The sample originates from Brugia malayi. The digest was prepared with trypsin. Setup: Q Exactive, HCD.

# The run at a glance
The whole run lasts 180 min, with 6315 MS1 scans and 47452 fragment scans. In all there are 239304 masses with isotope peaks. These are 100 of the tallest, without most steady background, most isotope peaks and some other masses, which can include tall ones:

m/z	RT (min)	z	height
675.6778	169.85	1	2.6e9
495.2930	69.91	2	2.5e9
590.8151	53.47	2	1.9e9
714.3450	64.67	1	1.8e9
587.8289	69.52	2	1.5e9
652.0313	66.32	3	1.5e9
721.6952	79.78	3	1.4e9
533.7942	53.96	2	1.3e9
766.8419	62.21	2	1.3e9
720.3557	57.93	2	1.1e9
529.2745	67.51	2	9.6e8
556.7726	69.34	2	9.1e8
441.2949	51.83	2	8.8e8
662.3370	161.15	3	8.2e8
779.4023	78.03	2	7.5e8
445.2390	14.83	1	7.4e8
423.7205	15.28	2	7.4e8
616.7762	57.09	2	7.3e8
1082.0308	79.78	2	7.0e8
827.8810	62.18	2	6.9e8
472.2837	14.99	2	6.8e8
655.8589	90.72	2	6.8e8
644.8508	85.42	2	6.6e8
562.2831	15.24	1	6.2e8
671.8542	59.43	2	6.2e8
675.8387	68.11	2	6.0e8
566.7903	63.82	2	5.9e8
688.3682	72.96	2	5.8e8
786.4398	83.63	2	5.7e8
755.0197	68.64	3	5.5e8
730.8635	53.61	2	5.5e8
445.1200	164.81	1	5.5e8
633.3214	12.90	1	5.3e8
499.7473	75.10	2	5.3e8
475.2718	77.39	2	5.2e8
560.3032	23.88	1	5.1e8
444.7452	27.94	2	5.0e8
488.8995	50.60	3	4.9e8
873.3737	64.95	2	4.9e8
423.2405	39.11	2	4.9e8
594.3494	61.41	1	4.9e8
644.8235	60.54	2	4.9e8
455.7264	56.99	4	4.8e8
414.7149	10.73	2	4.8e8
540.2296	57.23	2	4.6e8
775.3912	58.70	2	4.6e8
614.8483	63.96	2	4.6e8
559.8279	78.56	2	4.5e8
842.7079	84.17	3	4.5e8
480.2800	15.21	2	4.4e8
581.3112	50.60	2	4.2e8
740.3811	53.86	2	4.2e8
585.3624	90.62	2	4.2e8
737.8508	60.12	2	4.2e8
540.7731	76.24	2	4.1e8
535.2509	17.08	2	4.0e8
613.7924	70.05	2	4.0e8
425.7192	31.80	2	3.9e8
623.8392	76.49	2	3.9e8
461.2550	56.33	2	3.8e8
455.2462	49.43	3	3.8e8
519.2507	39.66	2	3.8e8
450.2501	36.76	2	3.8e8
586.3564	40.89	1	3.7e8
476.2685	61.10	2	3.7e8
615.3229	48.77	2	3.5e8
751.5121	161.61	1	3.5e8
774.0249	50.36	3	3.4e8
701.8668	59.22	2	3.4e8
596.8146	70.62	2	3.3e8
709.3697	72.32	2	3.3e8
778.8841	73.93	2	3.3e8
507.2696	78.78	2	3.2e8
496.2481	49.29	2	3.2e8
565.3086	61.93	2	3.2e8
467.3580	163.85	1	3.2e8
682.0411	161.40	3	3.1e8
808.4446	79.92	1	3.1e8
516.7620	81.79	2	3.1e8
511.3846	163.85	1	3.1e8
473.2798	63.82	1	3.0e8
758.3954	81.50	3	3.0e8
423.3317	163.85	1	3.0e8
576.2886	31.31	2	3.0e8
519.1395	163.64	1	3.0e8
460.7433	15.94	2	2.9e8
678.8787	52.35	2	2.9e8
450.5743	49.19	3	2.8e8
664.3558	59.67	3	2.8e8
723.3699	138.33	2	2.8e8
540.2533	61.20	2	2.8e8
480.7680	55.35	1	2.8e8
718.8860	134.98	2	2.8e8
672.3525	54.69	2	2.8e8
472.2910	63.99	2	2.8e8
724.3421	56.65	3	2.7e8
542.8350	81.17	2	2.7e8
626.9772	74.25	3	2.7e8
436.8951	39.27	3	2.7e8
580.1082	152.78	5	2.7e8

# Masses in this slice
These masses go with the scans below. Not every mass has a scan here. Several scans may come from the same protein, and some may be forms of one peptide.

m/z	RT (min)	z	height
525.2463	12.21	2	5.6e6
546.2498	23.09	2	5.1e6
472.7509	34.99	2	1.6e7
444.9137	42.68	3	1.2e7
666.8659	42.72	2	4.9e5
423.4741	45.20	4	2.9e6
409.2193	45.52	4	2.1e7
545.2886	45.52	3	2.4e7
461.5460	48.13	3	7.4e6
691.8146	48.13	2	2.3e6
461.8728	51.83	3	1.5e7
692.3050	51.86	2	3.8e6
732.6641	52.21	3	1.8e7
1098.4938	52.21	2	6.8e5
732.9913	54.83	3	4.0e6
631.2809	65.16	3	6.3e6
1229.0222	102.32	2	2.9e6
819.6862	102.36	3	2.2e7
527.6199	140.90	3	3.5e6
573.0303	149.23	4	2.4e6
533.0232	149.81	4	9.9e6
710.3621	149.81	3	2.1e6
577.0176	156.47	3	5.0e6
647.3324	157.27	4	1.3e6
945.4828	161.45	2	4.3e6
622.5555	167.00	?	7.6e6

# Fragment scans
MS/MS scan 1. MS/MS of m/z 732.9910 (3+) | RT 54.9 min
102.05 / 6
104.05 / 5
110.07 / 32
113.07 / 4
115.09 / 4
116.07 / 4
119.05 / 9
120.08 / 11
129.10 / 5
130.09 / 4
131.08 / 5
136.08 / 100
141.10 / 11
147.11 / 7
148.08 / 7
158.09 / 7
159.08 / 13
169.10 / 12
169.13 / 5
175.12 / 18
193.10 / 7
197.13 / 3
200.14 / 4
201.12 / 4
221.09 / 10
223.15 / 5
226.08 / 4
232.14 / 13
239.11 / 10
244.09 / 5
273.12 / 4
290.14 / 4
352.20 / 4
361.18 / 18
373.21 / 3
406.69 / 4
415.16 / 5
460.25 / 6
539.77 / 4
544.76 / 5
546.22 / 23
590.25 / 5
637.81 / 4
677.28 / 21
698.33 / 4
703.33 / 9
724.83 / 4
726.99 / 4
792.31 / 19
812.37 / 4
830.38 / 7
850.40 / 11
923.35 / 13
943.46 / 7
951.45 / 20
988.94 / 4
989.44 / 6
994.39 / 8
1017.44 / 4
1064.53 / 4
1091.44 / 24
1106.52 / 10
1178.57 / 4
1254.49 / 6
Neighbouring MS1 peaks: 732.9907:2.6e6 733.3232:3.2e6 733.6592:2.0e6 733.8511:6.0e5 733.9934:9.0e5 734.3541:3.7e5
Hits: {"YGTGNVTHIYPAMN[Deamidated]SNDEGR": "99%"}
From: Ammonium Transporter Family protein (Bm3199, A0A4E9FXL6)
Labelled peaks:
136.08  immonium Y
110.07  immonium H
1091.44  y10
546.22  y10^2
677.28  y6
792.31  y7
175.12  y1
361.18  y3
232.14  y2
923.35  y8
159.08  internal-GT
169.10  internal-PA
141.10  internal-PA-CO
221.09  b2
1106.52  b10
239.11  internal-TH
703.33  b13^2
994.39  y9
943.46  b9
830.38  b8
158.09  y1-NH3
193.10  a2
1254.49  y11
102.05  immonium E
989.44  y18^2 13C
131.08  internal-GT-CO
544.76  b10-H2O^2
590.25  y5
415.16  internal-PAMN[Deamidated]
104.05  immonium M
812.37  b8-H2O
726.99  parent-H2O^3
1017.44  y19^2
352.20  internal-THI
637.81  b12^2
406.69  b8-H2O^2
273.12  internal-TGN
988.94  y18^2
201.12  internal-VT

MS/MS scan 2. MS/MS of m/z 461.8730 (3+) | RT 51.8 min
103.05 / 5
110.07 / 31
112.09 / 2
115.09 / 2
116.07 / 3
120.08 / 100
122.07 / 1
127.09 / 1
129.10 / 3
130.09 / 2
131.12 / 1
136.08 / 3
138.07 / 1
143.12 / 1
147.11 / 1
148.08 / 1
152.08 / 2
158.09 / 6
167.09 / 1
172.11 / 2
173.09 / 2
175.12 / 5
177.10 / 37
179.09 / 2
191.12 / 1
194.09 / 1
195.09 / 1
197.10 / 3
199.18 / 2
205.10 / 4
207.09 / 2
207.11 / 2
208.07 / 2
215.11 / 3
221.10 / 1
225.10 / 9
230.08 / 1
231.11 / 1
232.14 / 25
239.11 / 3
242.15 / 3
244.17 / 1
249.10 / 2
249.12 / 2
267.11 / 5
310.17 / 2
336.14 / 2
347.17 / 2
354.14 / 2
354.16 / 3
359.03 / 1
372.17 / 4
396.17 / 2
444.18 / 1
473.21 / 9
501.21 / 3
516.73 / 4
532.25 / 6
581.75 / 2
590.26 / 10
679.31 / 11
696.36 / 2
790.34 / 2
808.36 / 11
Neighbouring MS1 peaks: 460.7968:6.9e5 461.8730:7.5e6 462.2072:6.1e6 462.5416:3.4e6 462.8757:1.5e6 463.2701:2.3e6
Hits: {"GFFSHEFANN[Deamidated]GR": "99%"}
From: Ammonium Transporter Family protein (Bm3199, A0A4E9FXL6)
Labelled peaks:
120.08  immonium F
177.10  a2
110.07  immonium H
232.14  y2
808.36  y7
679.31  y6
590.26  y10^2
473.21  y8^2
225.10  internal-SH
532.25  y5
158.09  y1-NH3
175.12  y1
267.11  internal-HE
516.73  y9^2
205.10  b2
372.17  internal-FSH
215.11  y2-NH3
501.21  internal-FSHE
239.11  internal-HE-CO
197.10  internal-SH-CO
112.09  immonium R-NH3
347.17  y3
790.34  y7-H2O
207.09  internal-SH-H2O
249.10  internal-HE-H2O
396.17  y7-NH3^2
444.18  y4-NH3
230.08  internal-NN[Deamidated]

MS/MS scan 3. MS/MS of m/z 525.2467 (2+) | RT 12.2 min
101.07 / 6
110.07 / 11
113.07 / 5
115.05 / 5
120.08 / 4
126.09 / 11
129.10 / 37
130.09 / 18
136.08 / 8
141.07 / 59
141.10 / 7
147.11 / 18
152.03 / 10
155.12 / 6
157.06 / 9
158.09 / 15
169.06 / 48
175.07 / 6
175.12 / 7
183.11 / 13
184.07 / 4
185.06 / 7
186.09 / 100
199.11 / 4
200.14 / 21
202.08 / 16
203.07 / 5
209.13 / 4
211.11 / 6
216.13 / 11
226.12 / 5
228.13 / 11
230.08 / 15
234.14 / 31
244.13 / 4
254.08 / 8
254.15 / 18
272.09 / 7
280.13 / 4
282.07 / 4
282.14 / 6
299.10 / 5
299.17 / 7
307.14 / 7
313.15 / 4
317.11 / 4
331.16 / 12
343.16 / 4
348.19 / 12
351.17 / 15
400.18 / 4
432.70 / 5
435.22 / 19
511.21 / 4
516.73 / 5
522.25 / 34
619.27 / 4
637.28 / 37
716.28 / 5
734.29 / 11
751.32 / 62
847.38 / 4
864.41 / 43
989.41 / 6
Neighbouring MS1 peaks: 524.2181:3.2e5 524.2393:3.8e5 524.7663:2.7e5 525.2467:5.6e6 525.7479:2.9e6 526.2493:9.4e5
Hits: {"ANLNDSSNSK": "99%"}
From: Ammonium Transporter Family protein (Bm3199, A0A4E9FXL6)
Labelled peaks:
186.09  b2
751.32  y7
169.06  b2-NH3
864.41  y8
637.28  y6
129.10  y1-H2O
522.25  y5
234.14  y2
200.14  internal-NL-CO
435.22  y4
130.09  y1-NH3
147.11  y1
202.08  internal-SN
158.09  a2
230.08  internal-ND
348.19  y3
331.16  y3-NH3
216.13  y2-H2O
734.29  y7-NH3
228.13  internal-NL
157.06  internal-SS-H2O
299.17  b3
185.06  internal-DS-H2O
175.07  internal-SS
282.14  b3-NH3
516.73  parent-NH3^2
299.10  internal-NDS-H2O
203.07  internal-DS
432.70  y8^2
317.11  internal-NDS
343.16  internal-LND
184.07  internal-SN-H2O
511.21  b5-NH3
619.27  y6-H2O
847.38  y8-NH3

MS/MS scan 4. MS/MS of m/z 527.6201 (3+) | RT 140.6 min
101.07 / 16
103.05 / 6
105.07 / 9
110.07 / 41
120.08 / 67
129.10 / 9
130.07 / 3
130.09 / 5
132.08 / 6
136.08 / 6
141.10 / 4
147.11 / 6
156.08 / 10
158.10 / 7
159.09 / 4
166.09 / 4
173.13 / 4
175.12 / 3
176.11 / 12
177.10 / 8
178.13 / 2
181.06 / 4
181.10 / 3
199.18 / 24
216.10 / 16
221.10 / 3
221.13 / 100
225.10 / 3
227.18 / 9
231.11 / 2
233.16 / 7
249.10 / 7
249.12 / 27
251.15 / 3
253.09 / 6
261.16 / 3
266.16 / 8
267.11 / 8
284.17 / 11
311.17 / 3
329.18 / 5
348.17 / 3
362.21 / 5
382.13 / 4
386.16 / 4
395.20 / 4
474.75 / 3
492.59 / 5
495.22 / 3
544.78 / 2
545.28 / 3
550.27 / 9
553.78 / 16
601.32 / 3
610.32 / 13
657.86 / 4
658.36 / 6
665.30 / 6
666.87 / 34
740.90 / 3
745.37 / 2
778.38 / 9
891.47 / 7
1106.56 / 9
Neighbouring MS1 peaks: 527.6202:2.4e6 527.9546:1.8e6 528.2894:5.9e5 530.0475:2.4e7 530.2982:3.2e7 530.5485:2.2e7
Hits: {"TFLISQLLDHEHK": "99%"}
From: Ammonium Transporter Family protein (Bm3199, A0A4E9FXL6)
Labelled peaks:
221.13  a2
120.08  immonium F
110.07  immonium H
666.87  y11^2
249.12  b2
199.18  internal-LI-CO
101.07  immonium Q
553.78  y9^2
216.10  internal-SQ
610.32  y10^2
284.17  y2
129.10  y1-H2O
1106.56  y9
778.38  y6
550.27  y4
227.18  internal-LI
267.11  internal-HE
266.16  y2-H2O
233.16  internal-FL-CO
249.10  internal-HE-H2O
891.47  y7
147.11  y1
253.09  internal-DH
665.30  y5
130.09  y1-NH3
329.18  internal-ISQ
362.21  b3
395.20  y3-H2O
382.13  internal-DHE
657.86  y11-H2O^2
311.17  internal-ISQ-H2O
601.32  y10-H2O^2
261.16  internal-FL
495.22  internal-LDHE
225.10  internal-DH-CO
545.28  y9-H2O^2 13C
544.78  y9-H2O^2
231.11  b2-H2O

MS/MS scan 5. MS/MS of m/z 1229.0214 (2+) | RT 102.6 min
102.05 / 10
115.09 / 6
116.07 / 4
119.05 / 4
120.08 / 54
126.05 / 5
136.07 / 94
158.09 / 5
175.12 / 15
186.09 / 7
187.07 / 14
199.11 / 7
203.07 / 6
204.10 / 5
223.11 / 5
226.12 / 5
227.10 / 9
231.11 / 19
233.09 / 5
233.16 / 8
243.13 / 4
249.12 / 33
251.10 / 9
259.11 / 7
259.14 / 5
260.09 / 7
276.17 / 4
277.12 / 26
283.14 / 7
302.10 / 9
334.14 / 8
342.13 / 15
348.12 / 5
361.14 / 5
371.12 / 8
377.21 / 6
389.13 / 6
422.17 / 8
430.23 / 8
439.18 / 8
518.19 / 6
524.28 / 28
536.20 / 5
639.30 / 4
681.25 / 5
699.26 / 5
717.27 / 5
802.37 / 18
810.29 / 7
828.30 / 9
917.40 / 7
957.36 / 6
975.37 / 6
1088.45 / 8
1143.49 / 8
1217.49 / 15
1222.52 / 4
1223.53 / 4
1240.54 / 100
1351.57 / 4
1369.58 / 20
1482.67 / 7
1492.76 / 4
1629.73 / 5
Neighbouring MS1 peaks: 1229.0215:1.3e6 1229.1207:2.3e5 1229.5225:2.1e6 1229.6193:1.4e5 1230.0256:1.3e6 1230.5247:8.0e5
Hits: {"EFYSDGEFIEPPEDYDFTTR": "99%"}
From: Ammonium Transporter Family protein (Bm3199, A0A4E9FXL6)
Labelled peaks:
1240.54  y10
136.07  immonium Y
120.08  immonium F
249.12  a2
524.28  y4
277.12  b2
1369.58  y11
802.37  y6
1217.49  b10
175.12  y1
342.13  internal-PED
187.07  internal-GE
102.05  a1
302.10  internal-DGE
828.30  b7
227.10  internal-EP
251.10  internal-YS
1088.45  b9
439.18  internal-PPED
422.17  b3-H2O
334.14  internal-GEF
1143.49  y9
260.09  internal-SDG
199.11  internal-EP-CO
810.29  b7-H2O
1482.67  y12
917.40  y7
259.11  b2-H2O
975.37  b8
377.21  y3
389.13  internal-SDGE
957.36  b8-H2O
203.07  internal-SD
1629.73  y13
259.14  y2-NH3
223.11  internal-YS-CO
681.25  b6-H2O
233.09  internal-YS-H2O
158.09  y1-NH3
699.26  b6
717.27  internal-PPEDYD
243.13  internal-IE
276.17  y2
1223.53  y10-H2O 13C
1351.57  y11-H2O
1222.52  y10-H2O
639.30  y5

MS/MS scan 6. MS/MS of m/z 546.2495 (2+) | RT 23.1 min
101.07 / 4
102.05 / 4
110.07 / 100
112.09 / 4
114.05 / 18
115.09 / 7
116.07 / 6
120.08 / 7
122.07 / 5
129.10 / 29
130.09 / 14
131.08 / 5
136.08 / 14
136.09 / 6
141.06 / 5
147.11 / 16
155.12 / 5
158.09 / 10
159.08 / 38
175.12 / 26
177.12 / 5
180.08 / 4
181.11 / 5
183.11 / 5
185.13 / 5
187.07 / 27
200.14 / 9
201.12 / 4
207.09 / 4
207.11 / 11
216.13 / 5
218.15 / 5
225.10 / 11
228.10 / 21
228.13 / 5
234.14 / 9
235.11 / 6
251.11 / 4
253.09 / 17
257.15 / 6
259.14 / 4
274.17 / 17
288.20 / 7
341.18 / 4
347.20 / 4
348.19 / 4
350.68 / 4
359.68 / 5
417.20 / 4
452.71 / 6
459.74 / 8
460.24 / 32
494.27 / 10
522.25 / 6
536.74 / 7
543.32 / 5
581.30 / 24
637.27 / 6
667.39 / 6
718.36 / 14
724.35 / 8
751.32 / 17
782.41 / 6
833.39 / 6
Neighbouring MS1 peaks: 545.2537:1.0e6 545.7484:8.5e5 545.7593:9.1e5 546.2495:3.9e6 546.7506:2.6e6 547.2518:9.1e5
Relative to scan 3, the neutral mass is about 42.01 Da heavier. Recurring here: scan 3's y1, y2, y3, y5, y6 and y7. Shifted by that mass: scan 3's b2 to 228.10, b3 to 341.18.
Hits: {"[Acetyl]-ANLNDSSNSK": "95%"}
From: Ammonium Transporter Family protein (Bm3199, A0A4E9FXL6)
Labelled peaks:
129.10  y1-H2O
228.10  b2
114.05  b1
751.32  y7
147.11  y1
130.09  y1-NH3
234.14  y2
522.25  y5
637.27  y6
216.13  y2-H2O
341.18  b3
348.19  y3

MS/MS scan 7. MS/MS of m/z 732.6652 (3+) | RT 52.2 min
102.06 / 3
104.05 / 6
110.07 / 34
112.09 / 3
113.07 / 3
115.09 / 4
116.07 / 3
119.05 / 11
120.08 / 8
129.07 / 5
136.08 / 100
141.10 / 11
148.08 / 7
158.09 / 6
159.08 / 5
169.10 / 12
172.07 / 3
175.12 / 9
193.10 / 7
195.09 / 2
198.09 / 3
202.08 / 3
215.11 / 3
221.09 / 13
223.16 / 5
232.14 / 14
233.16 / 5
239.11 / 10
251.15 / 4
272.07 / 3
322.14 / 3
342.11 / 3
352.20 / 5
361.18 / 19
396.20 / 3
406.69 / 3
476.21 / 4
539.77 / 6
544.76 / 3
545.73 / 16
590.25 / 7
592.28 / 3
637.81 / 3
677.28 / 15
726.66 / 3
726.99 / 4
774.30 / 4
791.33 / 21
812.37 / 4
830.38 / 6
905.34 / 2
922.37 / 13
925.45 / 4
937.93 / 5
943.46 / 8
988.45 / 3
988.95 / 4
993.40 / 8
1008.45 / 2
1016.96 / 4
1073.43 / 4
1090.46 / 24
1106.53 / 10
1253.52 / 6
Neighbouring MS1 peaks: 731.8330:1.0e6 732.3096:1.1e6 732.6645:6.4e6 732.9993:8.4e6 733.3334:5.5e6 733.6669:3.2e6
Relative to scan 1, this peptide measures about 0.98 Da lighter. Recurring here: scan 1's b9, b10, b12^2, y1, y2, y3, y5 and y6. Shifted by that mass, divided by the ion's charge: scan 1's y7 to 791.33, y8 to 922.37, y9 to 993.40, y10 to 1090.46, y10^2 to 545.73.
Hits: {"YGTGNVTHIYPAMNSNDEGR": "99%"}
From: Ammonium Transporter Family protein (Bm3199, A0A4E9FXL6)
Labelled peaks:
136.08  immonium Y
110.07  immonium H
1090.46  y10
791.33  y7
361.18  y3
545.73  y10^2
677.28  y6
232.14  y2
922.37  y8
221.09  b2
169.10  internal-PA
141.10  internal-PA-CO
239.11  internal-TH
1106.53  b10
175.12  y1
943.46  b9
993.40  y9
590.25  y5
193.10  a2
158.09  y1-NH3
104.05  immonium M
1253.52  y11
830.38  b8
223.16  internal-HI-CO
937.93  y17^2
352.20  internal-THI
159.08  internal-GT
774.30  y7-NH3
1016.96  y19^2
726.99  parent-NH3^3
476.21  y4
1073.43  y10-NH3
251.15  internal-HI
812.37  b8-H2O
988.95  y18^2 13C
925.45  b9-H2O
544.76  b10-H2O^2
172.07  internal-GN
112.09  immonium R-NH3
202.08  internal-NS
215.11  y2-NH3
637.81  b12^2
726.66  parent-H2O^3
988.45  y18^2
102.06  immonium E
322.14  b3
406.69  b8-H2O^2
1008.45  y19-NH3^2
905.34  y8-NH3

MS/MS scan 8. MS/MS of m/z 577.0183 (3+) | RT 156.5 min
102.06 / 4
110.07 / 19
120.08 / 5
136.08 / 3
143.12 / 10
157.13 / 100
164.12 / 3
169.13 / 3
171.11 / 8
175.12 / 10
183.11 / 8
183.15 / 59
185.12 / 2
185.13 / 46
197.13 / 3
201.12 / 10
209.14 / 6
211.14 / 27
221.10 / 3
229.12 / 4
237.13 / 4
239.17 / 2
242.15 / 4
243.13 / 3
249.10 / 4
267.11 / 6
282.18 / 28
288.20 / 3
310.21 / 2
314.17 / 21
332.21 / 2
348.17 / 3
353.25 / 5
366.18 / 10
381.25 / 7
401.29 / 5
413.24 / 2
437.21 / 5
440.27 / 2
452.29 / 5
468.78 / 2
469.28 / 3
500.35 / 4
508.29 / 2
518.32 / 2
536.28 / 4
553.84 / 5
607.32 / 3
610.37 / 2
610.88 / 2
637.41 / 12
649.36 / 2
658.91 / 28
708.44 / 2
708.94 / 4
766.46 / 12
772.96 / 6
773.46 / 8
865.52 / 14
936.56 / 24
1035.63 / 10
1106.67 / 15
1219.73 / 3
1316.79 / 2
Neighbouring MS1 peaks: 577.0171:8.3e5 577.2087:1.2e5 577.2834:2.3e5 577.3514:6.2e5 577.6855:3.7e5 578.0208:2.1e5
Hits: {"AIEVPIAVAVEHVILR": "99%"}
From: Ammonium Transporter Family protein (Bm3199, A0A4E9FXL6)
Labelled peaks:
157.13  a2
183.15  internal-PI-CO
185.13  b2
282.18  internal-PIA
658.91  y12^2
211.14  internal-PI
936.56  y8
314.17  b3
110.07  immonium H
1106.67  y10
865.52  y7
766.46  y6
637.41  y5
366.18  internal-VEH
201.12  internal-EV-CO
1035.63  y9
175.12  y1
143.12  internal-AV-CO
171.11  internal-AV
773.46  y14^2 13C
381.25  internal-VPIA
209.14  internal-HV-CO
267.11  internal-EH
772.96  y14^2
553.84  y10^2
452.29  internal-PIAVA
437.21  internal-AVEH
401.29  y3
229.12  internal-EV
242.15  internal-AVA
500.35  y4
249.10  internal-EH-H2O
102.06  immonium E
237.13  internal-HV
348.17  internal-VEH-H2O
288.20  y2
243.13  internal-IE
197.13  internal-VP
169.13  internal-VP-CO
1316.79  y12
708.44  y13^2
468.78  y8^2
610.88  y11^2 13C
413.24  b4
518.32  y9^2
610.37  y11^2
310.21  internal-VPI

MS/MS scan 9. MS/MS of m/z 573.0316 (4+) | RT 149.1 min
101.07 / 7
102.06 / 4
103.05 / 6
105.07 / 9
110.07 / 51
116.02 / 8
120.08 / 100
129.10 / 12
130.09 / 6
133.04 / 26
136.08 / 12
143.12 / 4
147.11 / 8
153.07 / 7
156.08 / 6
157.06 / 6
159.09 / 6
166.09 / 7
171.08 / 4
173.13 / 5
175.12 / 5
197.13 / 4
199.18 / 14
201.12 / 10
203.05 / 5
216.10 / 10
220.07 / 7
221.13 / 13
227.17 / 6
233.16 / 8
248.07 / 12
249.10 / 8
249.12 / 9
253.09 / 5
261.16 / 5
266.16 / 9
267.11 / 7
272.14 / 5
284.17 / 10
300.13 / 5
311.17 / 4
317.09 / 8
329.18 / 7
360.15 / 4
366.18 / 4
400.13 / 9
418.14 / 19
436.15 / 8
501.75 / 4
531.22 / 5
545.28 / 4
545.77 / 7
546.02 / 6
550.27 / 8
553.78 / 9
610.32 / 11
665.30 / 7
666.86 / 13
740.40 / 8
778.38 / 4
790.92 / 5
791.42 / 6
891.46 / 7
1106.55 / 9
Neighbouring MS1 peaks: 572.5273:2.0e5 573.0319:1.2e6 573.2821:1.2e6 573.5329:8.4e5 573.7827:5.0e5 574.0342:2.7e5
Relative to scan 4, this peptide measures about 708.26 Da heavier. Shared peaks include scan 4's y4, y5, y6, y7, y9, y9^2, y10^2 and y11^2.
Hits: {"C[Carbamidomethyl]SSTIC[Carbamidomethyl]TFLISQLLDHEHK": "99%"}
From: Ammonium Transporter Family protein (Bm3199, A0A4E9FXL6)
Labelled peaks:
120.08  immonium F
110.07  immonium H
133.04  a1
418.14  b4-H2O
199.18  internal-LI-CO
666.86  y11^2
221.13  internal-TF-CO
129.10  y1-H2O
248.07  b2
610.32  y10^2
284.17  y2
216.10  internal-SQ
201.12  internal-IS
249.12  internal-TF
1106.55  y9
266.16  y2-H2O
553.78  y9^2
233.16  internal-FL-CO
436.15  b4
249.10  internal-HE-H2O
147.11  y1
740.40  y12^2
317.09  b3-H2O
550.27  y4
220.07  a2
101.07  immonium Q
891.46  y7
665.30  y5
267.11  internal-HE
329.18  internal-ISQ
791.42  y13^2 13C
130.09  y1-NH3
227.17  internal-LI
253.09  internal-DH
790.92  y13^2
531.22  b5-H2O
173.13  internal-IS-CO
261.16  internal-FL
102.06  immonium E
366.18  internal-LDH
311.17  internal-ISQ-H2O
778.38  y6
501.75  y8-NH3^2

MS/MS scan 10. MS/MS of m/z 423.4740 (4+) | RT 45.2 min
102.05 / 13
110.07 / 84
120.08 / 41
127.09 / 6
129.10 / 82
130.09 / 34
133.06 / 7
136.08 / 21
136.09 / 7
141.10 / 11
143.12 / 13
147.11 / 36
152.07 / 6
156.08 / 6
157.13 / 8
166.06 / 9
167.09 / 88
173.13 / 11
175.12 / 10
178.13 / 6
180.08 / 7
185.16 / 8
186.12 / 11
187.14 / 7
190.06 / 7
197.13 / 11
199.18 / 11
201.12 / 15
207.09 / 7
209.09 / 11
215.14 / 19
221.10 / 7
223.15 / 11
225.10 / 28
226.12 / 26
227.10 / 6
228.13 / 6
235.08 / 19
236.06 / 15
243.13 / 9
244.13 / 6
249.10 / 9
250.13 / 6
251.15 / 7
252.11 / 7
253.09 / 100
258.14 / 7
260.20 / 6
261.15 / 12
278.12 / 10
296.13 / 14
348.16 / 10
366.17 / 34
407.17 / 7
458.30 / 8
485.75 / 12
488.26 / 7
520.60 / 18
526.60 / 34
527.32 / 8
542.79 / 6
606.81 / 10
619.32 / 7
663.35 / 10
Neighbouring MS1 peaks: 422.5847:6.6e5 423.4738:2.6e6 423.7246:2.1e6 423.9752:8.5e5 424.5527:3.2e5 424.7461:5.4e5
Hits: {"IDHIELTEH[Carbamidomethyl]TALNK": "65%", "IDHIELTE[Carbamidomethyl]HTALNK": "5%"}
The site of the modification is ambiguous.
From: Ammonium Transporter Family protein (Bm3199, A0A4E9FXL6), if the peptide is right
Labelled peaks (first sequence):
110.07  immonium H
129.10  y1-H2O
147.11  y1
130.09  y1-NH3
366.17  b3
526.60  y13^3
201.12  a2
102.05  immonium E
261.15  y2
485.75  y8^2
606.81  y10^2
348.16  b3-H2O
663.35  y11^2
488.26  y12^3
244.13  y2-NH3

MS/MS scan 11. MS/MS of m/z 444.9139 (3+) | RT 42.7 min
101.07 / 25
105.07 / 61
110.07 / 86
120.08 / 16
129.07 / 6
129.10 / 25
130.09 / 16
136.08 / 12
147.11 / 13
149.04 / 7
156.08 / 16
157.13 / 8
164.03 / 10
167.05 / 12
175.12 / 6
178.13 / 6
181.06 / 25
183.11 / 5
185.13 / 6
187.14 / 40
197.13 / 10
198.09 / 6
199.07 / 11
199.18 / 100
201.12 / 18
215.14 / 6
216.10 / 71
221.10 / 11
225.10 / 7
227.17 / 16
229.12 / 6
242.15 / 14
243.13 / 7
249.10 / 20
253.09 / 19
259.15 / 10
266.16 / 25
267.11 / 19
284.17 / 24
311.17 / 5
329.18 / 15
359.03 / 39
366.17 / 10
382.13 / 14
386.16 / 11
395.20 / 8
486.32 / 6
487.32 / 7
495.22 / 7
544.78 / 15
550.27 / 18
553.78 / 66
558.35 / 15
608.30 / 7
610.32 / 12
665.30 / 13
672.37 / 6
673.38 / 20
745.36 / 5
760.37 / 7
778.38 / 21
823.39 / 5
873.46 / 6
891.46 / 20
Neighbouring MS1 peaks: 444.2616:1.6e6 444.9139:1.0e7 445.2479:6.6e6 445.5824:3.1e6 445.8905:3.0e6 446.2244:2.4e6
Relative to scan 4, this peptide measures about 248.12 Da lighter. Shared peaks include scan 4's y1, y2, y4, y5, y6, y7, y9^2 and y10^2.
Hits: {"LISQLLDHEHK": "99%"}
From: Ammonium Transporter Family protein (Bm3199, A0A4E9FXL6)
Labelled peaks:
199.18  a2
110.07  immonium H
553.78  y9^2
129.10  y1-H2O
266.16  y2-H2O
101.07  immonium Q
284.17  y2
778.38  y6
891.46  y7
550.27  y4
130.09  y1-NH3
227.17  b2
329.18  internal-ISQ
544.78  y9-H2O^2
382.13  internal-DHE
665.30  y5
147.11  y1
610.32  y10^2
366.17  internal-LDH
395.20  y3-H2O
495.22  internal-LDHE
760.37  y6-H2O
873.46  y7-H2O
311.17  internal-ISQ-H2O

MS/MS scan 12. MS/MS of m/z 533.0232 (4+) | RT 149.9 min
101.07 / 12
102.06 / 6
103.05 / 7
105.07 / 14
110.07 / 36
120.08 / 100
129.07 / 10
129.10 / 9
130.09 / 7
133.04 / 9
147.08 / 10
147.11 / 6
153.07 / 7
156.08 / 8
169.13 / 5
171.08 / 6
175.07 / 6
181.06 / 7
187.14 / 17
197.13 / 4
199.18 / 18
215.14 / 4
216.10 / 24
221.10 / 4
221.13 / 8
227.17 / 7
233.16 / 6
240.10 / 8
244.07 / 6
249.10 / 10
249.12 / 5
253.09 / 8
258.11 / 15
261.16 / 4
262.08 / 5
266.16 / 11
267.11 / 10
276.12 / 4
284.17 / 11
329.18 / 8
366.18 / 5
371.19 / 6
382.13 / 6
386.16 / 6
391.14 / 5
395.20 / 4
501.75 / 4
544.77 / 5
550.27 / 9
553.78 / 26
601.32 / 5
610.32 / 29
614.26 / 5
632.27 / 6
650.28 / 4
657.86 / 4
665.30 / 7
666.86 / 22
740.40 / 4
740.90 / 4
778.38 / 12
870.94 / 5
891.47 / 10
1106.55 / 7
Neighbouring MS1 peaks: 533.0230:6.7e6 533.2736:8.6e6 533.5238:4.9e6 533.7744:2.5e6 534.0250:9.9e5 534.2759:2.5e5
Against scan 9, the neutral mass is about 160.03 Da lighter. The peaks in common include scan 9's y5, y6, y7, y9, y9^2, y10^2, y11^2 and y12^2. Moved by the same mass: scan 9's b4 to 276.12 (b3 here).
Hits: {"SSTIC[Carbamidomethyl]TFLISQLLDHEHK": "99%"}
From: Ammonium Transporter Family protein (Bm3199, A0A4E9FXL6)
Labelled peaks:
120.08  immonium F
110.07  immonium H
610.32  y10^2
553.78  y9^2
216.10  internal-SQ
666.86  y11^2
199.18  internal-LI-CO
187.14  internal-TI-CO
258.11  b3-H2O
101.07  immonium Q
778.38  y6
266.16  y2-H2O
284.17  y2
147.08  a2
891.47  y7
249.10  internal-HE-H2O
267.11  internal-HE
550.27  y4
129.10  y1-H2O
133.04  immonium C(cam)
221.13  internal-TF-CO
329.18  internal-ISQ
253.09  internal-DH
665.30  y5
227.17  internal-LI
1106.55  y9
130.09  y1-NH3
175.07  b2
233.16  internal-FL-CO
147.11  y1
371.19  b4-H2O
102.06  immonium E
632.27  b6-H2O
244.07  internal-C[Carbamidomethyl]T-H2O
382.13  internal-DHE
249.12  internal-TF
544.77  y9-H2O^2
262.08  internal-C[Carbamidomethyl]T
870.94  y14^2
601.32  y10-H2O^2
366.18  internal-LDH
215.14  internal-TI
740.90  y12^2 13C
197.13  internal-TI-H2O
501.75  y8-NH3^2
740.40  y12^2
657.86  y11-H2O^2
650.28  b6
261.16  internal-FL
395.20  y3-H2O
276.12  b3

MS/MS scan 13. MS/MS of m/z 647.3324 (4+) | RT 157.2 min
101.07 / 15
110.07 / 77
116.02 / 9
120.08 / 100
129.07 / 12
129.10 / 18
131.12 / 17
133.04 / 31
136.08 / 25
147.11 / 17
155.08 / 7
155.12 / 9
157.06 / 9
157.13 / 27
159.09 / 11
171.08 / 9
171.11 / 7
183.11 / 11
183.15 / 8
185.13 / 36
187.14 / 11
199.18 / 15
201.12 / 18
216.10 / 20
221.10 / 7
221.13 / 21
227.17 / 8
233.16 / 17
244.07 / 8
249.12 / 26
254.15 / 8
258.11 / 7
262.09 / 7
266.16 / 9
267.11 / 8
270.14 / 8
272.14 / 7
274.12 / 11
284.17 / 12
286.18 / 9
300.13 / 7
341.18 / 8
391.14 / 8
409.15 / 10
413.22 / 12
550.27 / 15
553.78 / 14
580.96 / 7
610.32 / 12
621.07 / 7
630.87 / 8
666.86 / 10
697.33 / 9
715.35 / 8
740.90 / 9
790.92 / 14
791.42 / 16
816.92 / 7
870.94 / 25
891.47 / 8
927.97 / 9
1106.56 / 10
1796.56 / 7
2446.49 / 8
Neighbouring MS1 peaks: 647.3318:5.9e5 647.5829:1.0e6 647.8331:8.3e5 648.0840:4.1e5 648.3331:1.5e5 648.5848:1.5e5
Against scan 9, the neutral mass is about 297.20 Da heavier. The peaks in common include that scan's y2, y4, y7, y9, y9^2, y10^2, y11^2 and y13^2.
Hits: {"LALC[Carbamidomethyl]SSTIC[Carbamidomethyl]TFLISQLLDHEHK": "99%"}
From: Ammonium Transporter Family protein (Bm3199, A0A4E9FXL6)
Labelled peaks:
120.08  immonium F
110.07  immonium H
185.13  b2
133.04  immonium C(cam)
157.13  a2
249.12  internal-TF
870.94  y14^2
221.13  internal-TF-CO
216.10  internal-SQ
129.10  y1-H2O
201.12  internal-IS
147.11  y1
791.42  y13^2 13C
199.18  internal-LI-CO
550.27  y4
101.07  immonium Q
790.92  y13^2
553.78  y9^2
284.17  y2
610.32  y10^2
413.22  y3
183.11  internal-IS-H2O
274.12  internal-LC[Carbamidomethyl]
666.86  y11^2
1106.56  y9
409.15  internal-C[Carbamidomethyl]TF
266.16  y2-H2O
244.07  internal-C[Carbamidomethyl]T-H2O
267.11  internal-HE
227.17  internal-LI
891.47  y7
391.14  internal-C[Carbamidomethyl]TF-H2O
715.35  b7-H2O
262.09  internal-C[Carbamidomethyl]T
580.96  y14^3

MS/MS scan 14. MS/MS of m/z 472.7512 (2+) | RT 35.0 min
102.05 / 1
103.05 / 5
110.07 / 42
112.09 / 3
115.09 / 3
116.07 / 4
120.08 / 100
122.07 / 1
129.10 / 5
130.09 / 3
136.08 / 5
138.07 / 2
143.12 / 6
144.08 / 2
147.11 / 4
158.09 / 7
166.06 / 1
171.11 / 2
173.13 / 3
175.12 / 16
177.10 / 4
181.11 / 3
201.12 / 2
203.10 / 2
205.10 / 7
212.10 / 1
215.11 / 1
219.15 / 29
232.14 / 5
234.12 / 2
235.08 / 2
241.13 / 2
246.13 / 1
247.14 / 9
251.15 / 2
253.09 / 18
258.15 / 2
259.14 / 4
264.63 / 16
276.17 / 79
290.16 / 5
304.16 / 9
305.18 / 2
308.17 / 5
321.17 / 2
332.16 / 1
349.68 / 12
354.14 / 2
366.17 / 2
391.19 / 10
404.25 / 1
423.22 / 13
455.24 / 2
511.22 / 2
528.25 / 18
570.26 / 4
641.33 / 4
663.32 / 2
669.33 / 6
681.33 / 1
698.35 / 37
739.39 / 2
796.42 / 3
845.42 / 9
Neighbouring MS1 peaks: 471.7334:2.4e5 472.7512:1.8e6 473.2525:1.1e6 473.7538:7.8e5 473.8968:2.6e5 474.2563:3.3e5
Hits: {"VFGLHDTR": "99%"}
From: Ammonium Transporter Family protein (Bm3199, A0A4E9FXL6)
Labelled peaks:
120.08  immonium F
276.17  y2
110.07  immonium H
698.35  y6
219.15  a2
528.25  y4
253.09  internal-HD
264.63  y4^2
175.12  y1
423.22  y7^2
349.68  y6^2
391.19  y3
304.16  b3
845.42  y7
247.14  b2
158.09  y1-NH3
205.10  internal-FG
143.12  internal-GL-CO
669.33  b6
308.17  internal-GLH
259.14  y2-NH3
177.10  internal-FG-CO
641.33  y5
112.09  immonium R-NH3
251.15  internal-LH
366.17  internal-LHD
258.15  y2-H2O
321.17  y5^2
171.11  internal-GL
455.24  internal-FGLH
511.22  y4-NH3
354.14  internal-HDT
681.33  y6-NH3

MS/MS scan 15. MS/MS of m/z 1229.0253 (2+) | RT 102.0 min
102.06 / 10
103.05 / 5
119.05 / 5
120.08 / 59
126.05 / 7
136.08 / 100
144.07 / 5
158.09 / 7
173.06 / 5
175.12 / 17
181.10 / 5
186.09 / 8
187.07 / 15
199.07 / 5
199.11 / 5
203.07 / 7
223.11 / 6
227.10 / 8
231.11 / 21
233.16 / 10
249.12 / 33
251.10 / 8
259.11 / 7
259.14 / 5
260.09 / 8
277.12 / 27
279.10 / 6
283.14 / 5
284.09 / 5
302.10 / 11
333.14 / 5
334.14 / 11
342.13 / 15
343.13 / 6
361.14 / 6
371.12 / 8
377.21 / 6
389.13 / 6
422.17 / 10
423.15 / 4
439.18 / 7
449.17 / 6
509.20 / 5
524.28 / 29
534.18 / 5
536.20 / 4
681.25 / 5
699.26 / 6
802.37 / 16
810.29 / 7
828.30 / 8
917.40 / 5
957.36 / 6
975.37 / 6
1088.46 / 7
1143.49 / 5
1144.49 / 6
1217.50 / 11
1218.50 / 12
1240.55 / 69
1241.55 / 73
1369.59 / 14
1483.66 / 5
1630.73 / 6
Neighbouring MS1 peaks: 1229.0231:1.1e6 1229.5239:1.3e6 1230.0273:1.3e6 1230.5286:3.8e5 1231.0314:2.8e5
The same precursor as scan 5. Recurring here: that scan's y1, y3, y4, y6, y7, y9, y10 and y11.
Hits: {"EFYSDGEFIEPPEDYDFTTR": "99%"}
From: Ammonium Transporter Family protein (Bm3199, A0A4E9FXL6)
Labelled peaks:
136.08  immonium Y
1241.55  y10 13C
1240.55  y10
120.08  immonium F
249.12  a2
524.28  y4
277.12  b2
175.12  y1
802.37  y6
342.13  internal-PED
187.07  internal-GE
1369.59  y11
1218.50  b10 13C
1217.50  b10
302.10  internal-DGE
334.14  internal-GEF
422.17  b3-H2O
102.06  a1
251.10  internal-YS
260.09  internal-SDG
828.30  b7
227.10  internal-EP
1088.46  b9
158.09  y1-NH3
259.11  b2-H2O
439.18  internal-PPED
203.07  internal-SD
810.29  b7-H2O
975.37  b8
699.26  b6
449.17  internal-DGEF
389.13  internal-SDGE
957.36  b8-H2O
223.11  internal-YS-CO
1144.49  y9 13C
377.21  y3
279.10  internal-DY
199.11  internal-EP-CO
917.40  y7
1143.49  y9
173.06  internal-DG
284.09  internal-DGE-H2O
681.25  b6-H2O
259.14  y2-NH3
509.20  b4-H2O
423.15  internal-YSDG

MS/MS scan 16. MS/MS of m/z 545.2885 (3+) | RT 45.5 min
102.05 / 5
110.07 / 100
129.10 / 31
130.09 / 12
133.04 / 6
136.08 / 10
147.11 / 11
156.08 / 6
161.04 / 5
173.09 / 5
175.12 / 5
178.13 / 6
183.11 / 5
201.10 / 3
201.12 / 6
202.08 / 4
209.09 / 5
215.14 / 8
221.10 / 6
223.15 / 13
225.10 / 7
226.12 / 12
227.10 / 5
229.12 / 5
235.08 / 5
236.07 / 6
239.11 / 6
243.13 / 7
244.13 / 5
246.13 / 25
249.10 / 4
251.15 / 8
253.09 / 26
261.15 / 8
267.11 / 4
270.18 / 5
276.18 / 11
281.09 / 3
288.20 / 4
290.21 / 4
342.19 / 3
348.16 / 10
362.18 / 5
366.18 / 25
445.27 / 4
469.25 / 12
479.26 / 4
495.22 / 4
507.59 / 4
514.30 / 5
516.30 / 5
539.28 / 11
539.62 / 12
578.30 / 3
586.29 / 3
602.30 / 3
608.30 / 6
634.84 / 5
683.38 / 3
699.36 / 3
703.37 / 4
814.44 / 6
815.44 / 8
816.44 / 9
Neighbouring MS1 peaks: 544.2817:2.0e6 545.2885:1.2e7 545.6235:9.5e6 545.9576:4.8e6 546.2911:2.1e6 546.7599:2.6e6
Hits: {"IDHIELTEHTALNK": "99%"}
From: Ammonium Transporter Family protein (Bm3199, A0A4E9FXL6)
Labelled peaks:
110.07  immonium H
129.10  y1-H2O
253.09  internal-DH
366.18  b3
223.15  internal-HI-CO
130.09  y1-NH3
469.25  y12^3
539.62  parent-H2O^3 13C
147.11  y1
539.28  parent-H2O^3
348.16  b3-H2O
261.15  y2
215.14  internal-LT
251.15  internal-HI
243.13  internal-IE
225.10  internal-DH-CO
239.11  internal-HT
221.10  internal-HT-H2O
608.30  b5
201.12  a2
102.05  immonium E
634.84  y11^2
244.13  y2-NH3
229.12  b2
173.09  internal-TA
507.59  y13^3
267.11  internal-EH
479.26  b4
703.37  y12^2
249.10  internal-EH-H2O
495.22  internal-DHIE
445.27  y4
578.30  y10^2
342.19  y6^2
683.38  y6
586.29  b10-H2O^2

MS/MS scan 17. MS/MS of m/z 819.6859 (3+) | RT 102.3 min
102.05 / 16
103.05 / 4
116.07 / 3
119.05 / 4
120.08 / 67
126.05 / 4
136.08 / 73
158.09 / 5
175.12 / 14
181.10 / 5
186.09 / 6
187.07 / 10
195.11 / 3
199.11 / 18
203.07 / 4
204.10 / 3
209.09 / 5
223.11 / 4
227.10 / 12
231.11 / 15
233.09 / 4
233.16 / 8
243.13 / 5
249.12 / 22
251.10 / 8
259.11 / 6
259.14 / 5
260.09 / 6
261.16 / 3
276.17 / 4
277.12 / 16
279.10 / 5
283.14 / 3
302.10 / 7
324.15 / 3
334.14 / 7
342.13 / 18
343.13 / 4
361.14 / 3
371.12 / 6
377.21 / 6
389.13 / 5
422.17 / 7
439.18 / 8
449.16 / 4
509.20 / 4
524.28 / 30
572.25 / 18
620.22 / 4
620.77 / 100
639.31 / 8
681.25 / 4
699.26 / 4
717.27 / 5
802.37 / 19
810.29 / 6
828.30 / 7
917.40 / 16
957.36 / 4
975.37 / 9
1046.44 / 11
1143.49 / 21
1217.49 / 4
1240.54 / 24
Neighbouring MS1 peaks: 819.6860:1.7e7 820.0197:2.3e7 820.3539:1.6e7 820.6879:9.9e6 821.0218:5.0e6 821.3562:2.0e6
Same neutral mass as scan 15, in a different charge state and at about the same time. The peaks in common include scan 15's b10, y1, y3, y4, y6, y7, y9 and y10.
Hits: {"EFYSDGEFIEPPEDYDFTTR": "99%"}
From: Ammonium Transporter Family protein (Bm3199, A0A4E9FXL6)
Labelled peaks:
620.77  y10^2
136.08  immonium Y
120.08  immonium F
524.28  y4
1240.54  y10
249.12  a2
1143.49  y9
802.37  y6
572.25  y9^2
199.11  internal-EP-CO
342.13  internal-PED
277.12  b2
102.05  a1
917.40  y7
175.12  y1
227.10  internal-EP
1046.44  y8
187.07  internal-GE
975.37  b8
251.10  internal-YS
233.16  internal-FI-CO
639.31  y5
439.18  internal-PPED
302.10  internal-DGE
422.17  b3-H2O
828.30  b7
334.14  internal-GEF
259.11  b2-H2O
377.21  y3
260.09  internal-SDG
810.29  b7-H2O
158.09  y1-NH3
279.10  internal-DY
717.27  internal-PPEDYD
209.09  internal-EP-H2O
389.13  internal-SDGE
243.13  internal-IE
259.14  y2-NH3
509.20  b4-H2O
1217.49  b10
681.25  b6-H2O
957.36  b8-H2O
276.17  y2
620.22  internal-PEDYD
699.26  b6
233.09  internal-YS-H2O
203.07  internal-SD
223.11  internal-YS-CO
449.16  internal-DGEF
261.16  internal-FI
324.15  internal-EPP
195.11  internal-PP

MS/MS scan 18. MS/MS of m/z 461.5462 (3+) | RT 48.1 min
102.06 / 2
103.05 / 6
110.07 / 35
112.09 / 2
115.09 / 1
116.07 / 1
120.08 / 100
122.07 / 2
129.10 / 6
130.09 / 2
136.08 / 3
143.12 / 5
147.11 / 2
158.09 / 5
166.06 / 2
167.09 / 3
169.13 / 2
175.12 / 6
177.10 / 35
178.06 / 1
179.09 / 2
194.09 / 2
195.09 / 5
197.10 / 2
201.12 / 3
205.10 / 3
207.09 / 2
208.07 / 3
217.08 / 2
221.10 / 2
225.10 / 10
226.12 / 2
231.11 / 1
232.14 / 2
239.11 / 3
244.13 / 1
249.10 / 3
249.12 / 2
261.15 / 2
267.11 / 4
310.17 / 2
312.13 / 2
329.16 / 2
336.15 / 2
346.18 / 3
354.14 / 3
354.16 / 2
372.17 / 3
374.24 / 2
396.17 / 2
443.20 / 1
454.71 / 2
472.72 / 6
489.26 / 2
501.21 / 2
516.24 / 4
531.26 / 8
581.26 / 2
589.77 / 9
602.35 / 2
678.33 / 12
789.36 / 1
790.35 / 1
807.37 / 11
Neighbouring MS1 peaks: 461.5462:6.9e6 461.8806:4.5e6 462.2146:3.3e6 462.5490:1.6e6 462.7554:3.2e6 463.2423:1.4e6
Compared with scan 2, this peptide measures about 0.98 Da lighter. Shared peaks include scan 2's b2, y1 and y2. Shifted by that mass, divided by the ion's charge: that scan's y3 to 346.18, y5 to 531.26, y6 to 678.33, y7 to 807.37, y8^2 to 472.72.
Hits: {"GFFSHEFANNGR": "99%"}
From: Ammonium Transporter Family protein (Bm3199, A0A4E9FXL6)
Labelled peaks:
120.08  immonium F
177.10  a2
110.07  immonium H
678.33  y6
807.37  y7
225.10  internal-SH
589.77  y10^2
531.26  y5
175.12  y1
472.72  y8^2
158.09  y1-NH3
516.24  y9^2
267.11  internal-HE
239.11  internal-HE-CO
372.17  internal-FSH
205.10  b2
249.10  internal-HE-H2O
346.18  y3
501.21  internal-FSHE
197.10  internal-SH-CO
329.16  y3-NH3
581.26  y10-NH3^2
207.09  internal-SH-H2O
112.09  immonium R-NH3
102.06  immonium E
232.14  y2
789.36  y7-H2O
790.35  y7-NH3
443.20  y4-NH3

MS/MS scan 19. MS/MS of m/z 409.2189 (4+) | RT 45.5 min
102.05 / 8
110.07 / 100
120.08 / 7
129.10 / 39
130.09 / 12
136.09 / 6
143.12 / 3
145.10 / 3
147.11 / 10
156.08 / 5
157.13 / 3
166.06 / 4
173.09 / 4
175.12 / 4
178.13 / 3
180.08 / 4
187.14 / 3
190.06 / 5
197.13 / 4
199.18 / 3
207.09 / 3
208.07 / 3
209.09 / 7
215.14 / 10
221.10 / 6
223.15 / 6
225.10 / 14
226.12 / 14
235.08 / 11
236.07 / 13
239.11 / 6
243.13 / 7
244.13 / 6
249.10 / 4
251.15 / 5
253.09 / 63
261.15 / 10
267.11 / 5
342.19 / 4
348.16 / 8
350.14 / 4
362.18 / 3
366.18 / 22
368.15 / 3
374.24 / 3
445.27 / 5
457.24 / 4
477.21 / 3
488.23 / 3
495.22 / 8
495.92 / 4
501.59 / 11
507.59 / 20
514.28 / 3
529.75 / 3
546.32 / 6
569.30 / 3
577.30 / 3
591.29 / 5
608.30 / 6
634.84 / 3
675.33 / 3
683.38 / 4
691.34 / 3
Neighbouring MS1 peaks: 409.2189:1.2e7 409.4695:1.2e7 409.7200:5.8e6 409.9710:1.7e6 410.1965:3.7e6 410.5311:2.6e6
Same neutral mass as scan 16, in a different charge state and at about the same time. Recurring here: scan 16's b5, y1, y2, y4, y6, y6^2, y11^2 and y13^3.
Hits: {"IDHIELTEHTALNK": "99%"}
From: Ammonium Transporter Family protein (Bm3199, A0A4E9FXL6)
Labelled peaks:
110.07  immonium H
129.10  y1-H2O
366.18  b3
507.59  y13^3
130.09  y1-NH3
261.15  y2
147.11  y1
495.22  internal-DHIE
102.05  immonium E
348.16  b3-H2O
608.30  b5
546.32  y5
244.13  y2-NH3
445.27  y4
457.24  y8^2
683.38  y6
342.19  y6^2
350.14  internal-TEH-H2O
634.84  y11^2
569.30  y10-H2O^2
368.15  internal-TEH
374.24  y3

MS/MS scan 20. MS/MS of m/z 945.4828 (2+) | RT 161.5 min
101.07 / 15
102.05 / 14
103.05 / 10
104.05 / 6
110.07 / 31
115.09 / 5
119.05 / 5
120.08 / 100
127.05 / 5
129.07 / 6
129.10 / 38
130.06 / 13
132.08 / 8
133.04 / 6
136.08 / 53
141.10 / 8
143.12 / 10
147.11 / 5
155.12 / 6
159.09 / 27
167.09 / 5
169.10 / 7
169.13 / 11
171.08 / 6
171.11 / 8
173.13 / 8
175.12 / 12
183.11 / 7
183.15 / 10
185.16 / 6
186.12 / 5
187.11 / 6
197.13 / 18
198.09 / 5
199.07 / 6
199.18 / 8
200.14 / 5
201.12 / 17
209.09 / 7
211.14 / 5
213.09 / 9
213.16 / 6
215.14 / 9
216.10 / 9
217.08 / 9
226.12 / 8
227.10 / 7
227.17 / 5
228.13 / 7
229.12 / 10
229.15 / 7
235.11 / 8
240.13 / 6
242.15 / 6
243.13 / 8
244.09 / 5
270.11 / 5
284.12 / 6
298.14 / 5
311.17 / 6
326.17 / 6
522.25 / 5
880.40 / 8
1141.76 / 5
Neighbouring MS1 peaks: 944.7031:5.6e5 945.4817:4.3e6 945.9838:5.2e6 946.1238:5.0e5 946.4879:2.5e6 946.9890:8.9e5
Hits: none found

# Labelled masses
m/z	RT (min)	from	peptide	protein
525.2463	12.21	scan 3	ANLNDSSNSK	Ammonium Transporter Family protein (A0A4E9FXL6)
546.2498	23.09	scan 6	[Acetyl]-ANLNDSSNSK	Ammonium Transporter Family protein (A0A4E9FXL6)
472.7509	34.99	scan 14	VFGLHDTR	Ammonium Transporter Family protein (A0A4E9FXL6)
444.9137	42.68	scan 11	LISQLLDHEHK	Ammonium Transporter Family protein (A0A4E9FXL6)
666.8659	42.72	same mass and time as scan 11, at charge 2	LISQLLDHEHK	Ammonium Transporter Family protein (A0A4E9FXL6)
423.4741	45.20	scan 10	IDHIELTEH[Carbamidomethyl]TALNK (uncertain)	Ammonium Transporter Family protein (A0A4E9FXL6), if the peptide is right
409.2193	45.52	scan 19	IDHIELTEHTALNK	Ammonium Transporter Family protein (A0A4E9FXL6)
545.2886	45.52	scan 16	IDHIELTEHTALNK	Ammonium Transporter Family protein (A0A4E9FXL6)
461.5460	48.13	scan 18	GFFSHEFANNGR	Ammonium Transporter Family protein (A0A4E9FXL6)
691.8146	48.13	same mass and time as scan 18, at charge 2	GFFSHEFANNGR	Ammonium Transporter Family protein (A0A4E9FXL6)
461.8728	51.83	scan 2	GFFSHEFANN[Deamidated]GR	Ammonium Transporter Family protein (A0A4E9FXL6)
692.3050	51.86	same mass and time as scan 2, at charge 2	GFFSHEFANN[Deamidated]GR	Ammonium Transporter Family protein (A0A4E9FXL6)
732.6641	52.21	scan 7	YGTGNVTHIYPAMNSNDEGR	Ammonium Transporter Family protein (A0A4E9FXL6)
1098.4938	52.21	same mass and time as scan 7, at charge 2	YGTGNVTHIYPAMNSNDEGR	Ammonium Transporter Family protein (A0A4E9FXL6)
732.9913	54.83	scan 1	YGTGNVTHIYPAMN[Deamidated]SNDEGR	Ammonium Transporter Family protein (A0A4E9FXL6)
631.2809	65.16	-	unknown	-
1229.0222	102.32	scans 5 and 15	EFYSDGEFIEPPEDYDFTTR	Ammonium Transporter Family protein (A0A4E9FXL6)
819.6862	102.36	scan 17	EFYSDGEFIEPPEDYDFTTR	Ammonium Transporter Family protein (A0A4E9FXL6)
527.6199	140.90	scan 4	TFLISQLLDHEHK	Ammonium Transporter Family protein (A0A4E9FXL6)
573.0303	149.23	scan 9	C[Carbamidomethyl]SSTIC[Carbamidomethyl]TFLISQLLDHEHK	Ammonium Transporter Family protein (A0A4E9FXL6)
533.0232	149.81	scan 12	SSTIC[Carbamidomethyl]TFLISQLLDHEHK	Ammonium Transporter Family protein (A0A4E9FXL6)
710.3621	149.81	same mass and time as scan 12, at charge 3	SSTIC[Carbamidomethyl]TFLISQLLDHEHK	Ammonium Transporter Family protein (A0A4E9FXL6)
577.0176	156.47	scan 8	AIEVPIAVAVEHVILR	Ammonium Transporter Family protein (A0A4E9FXL6)
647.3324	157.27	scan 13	LALC[Carbamidomethyl]SSTIC[Carbamidomethyl]TFLISQLLDHEHK	Ammonium Transporter Family protein (A0A4E9FXL6)
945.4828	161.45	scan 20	unknown	-
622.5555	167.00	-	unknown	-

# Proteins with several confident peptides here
- Scans 1, 2, 3, 4, 5, 6, 7, 8, 9, 11, 12, 13, 14, 15, 16, 17, 18 and 19: 12 peptides of Ammonium Transporter Family protein (Bm3199, A0A4E9FXL6). These scans cover residues 2-11, 118-129, 168-183, 266-287, 344-351, 380-399, 442-461 and 466-479 of its 491 residues. Scan 10 may belong here too.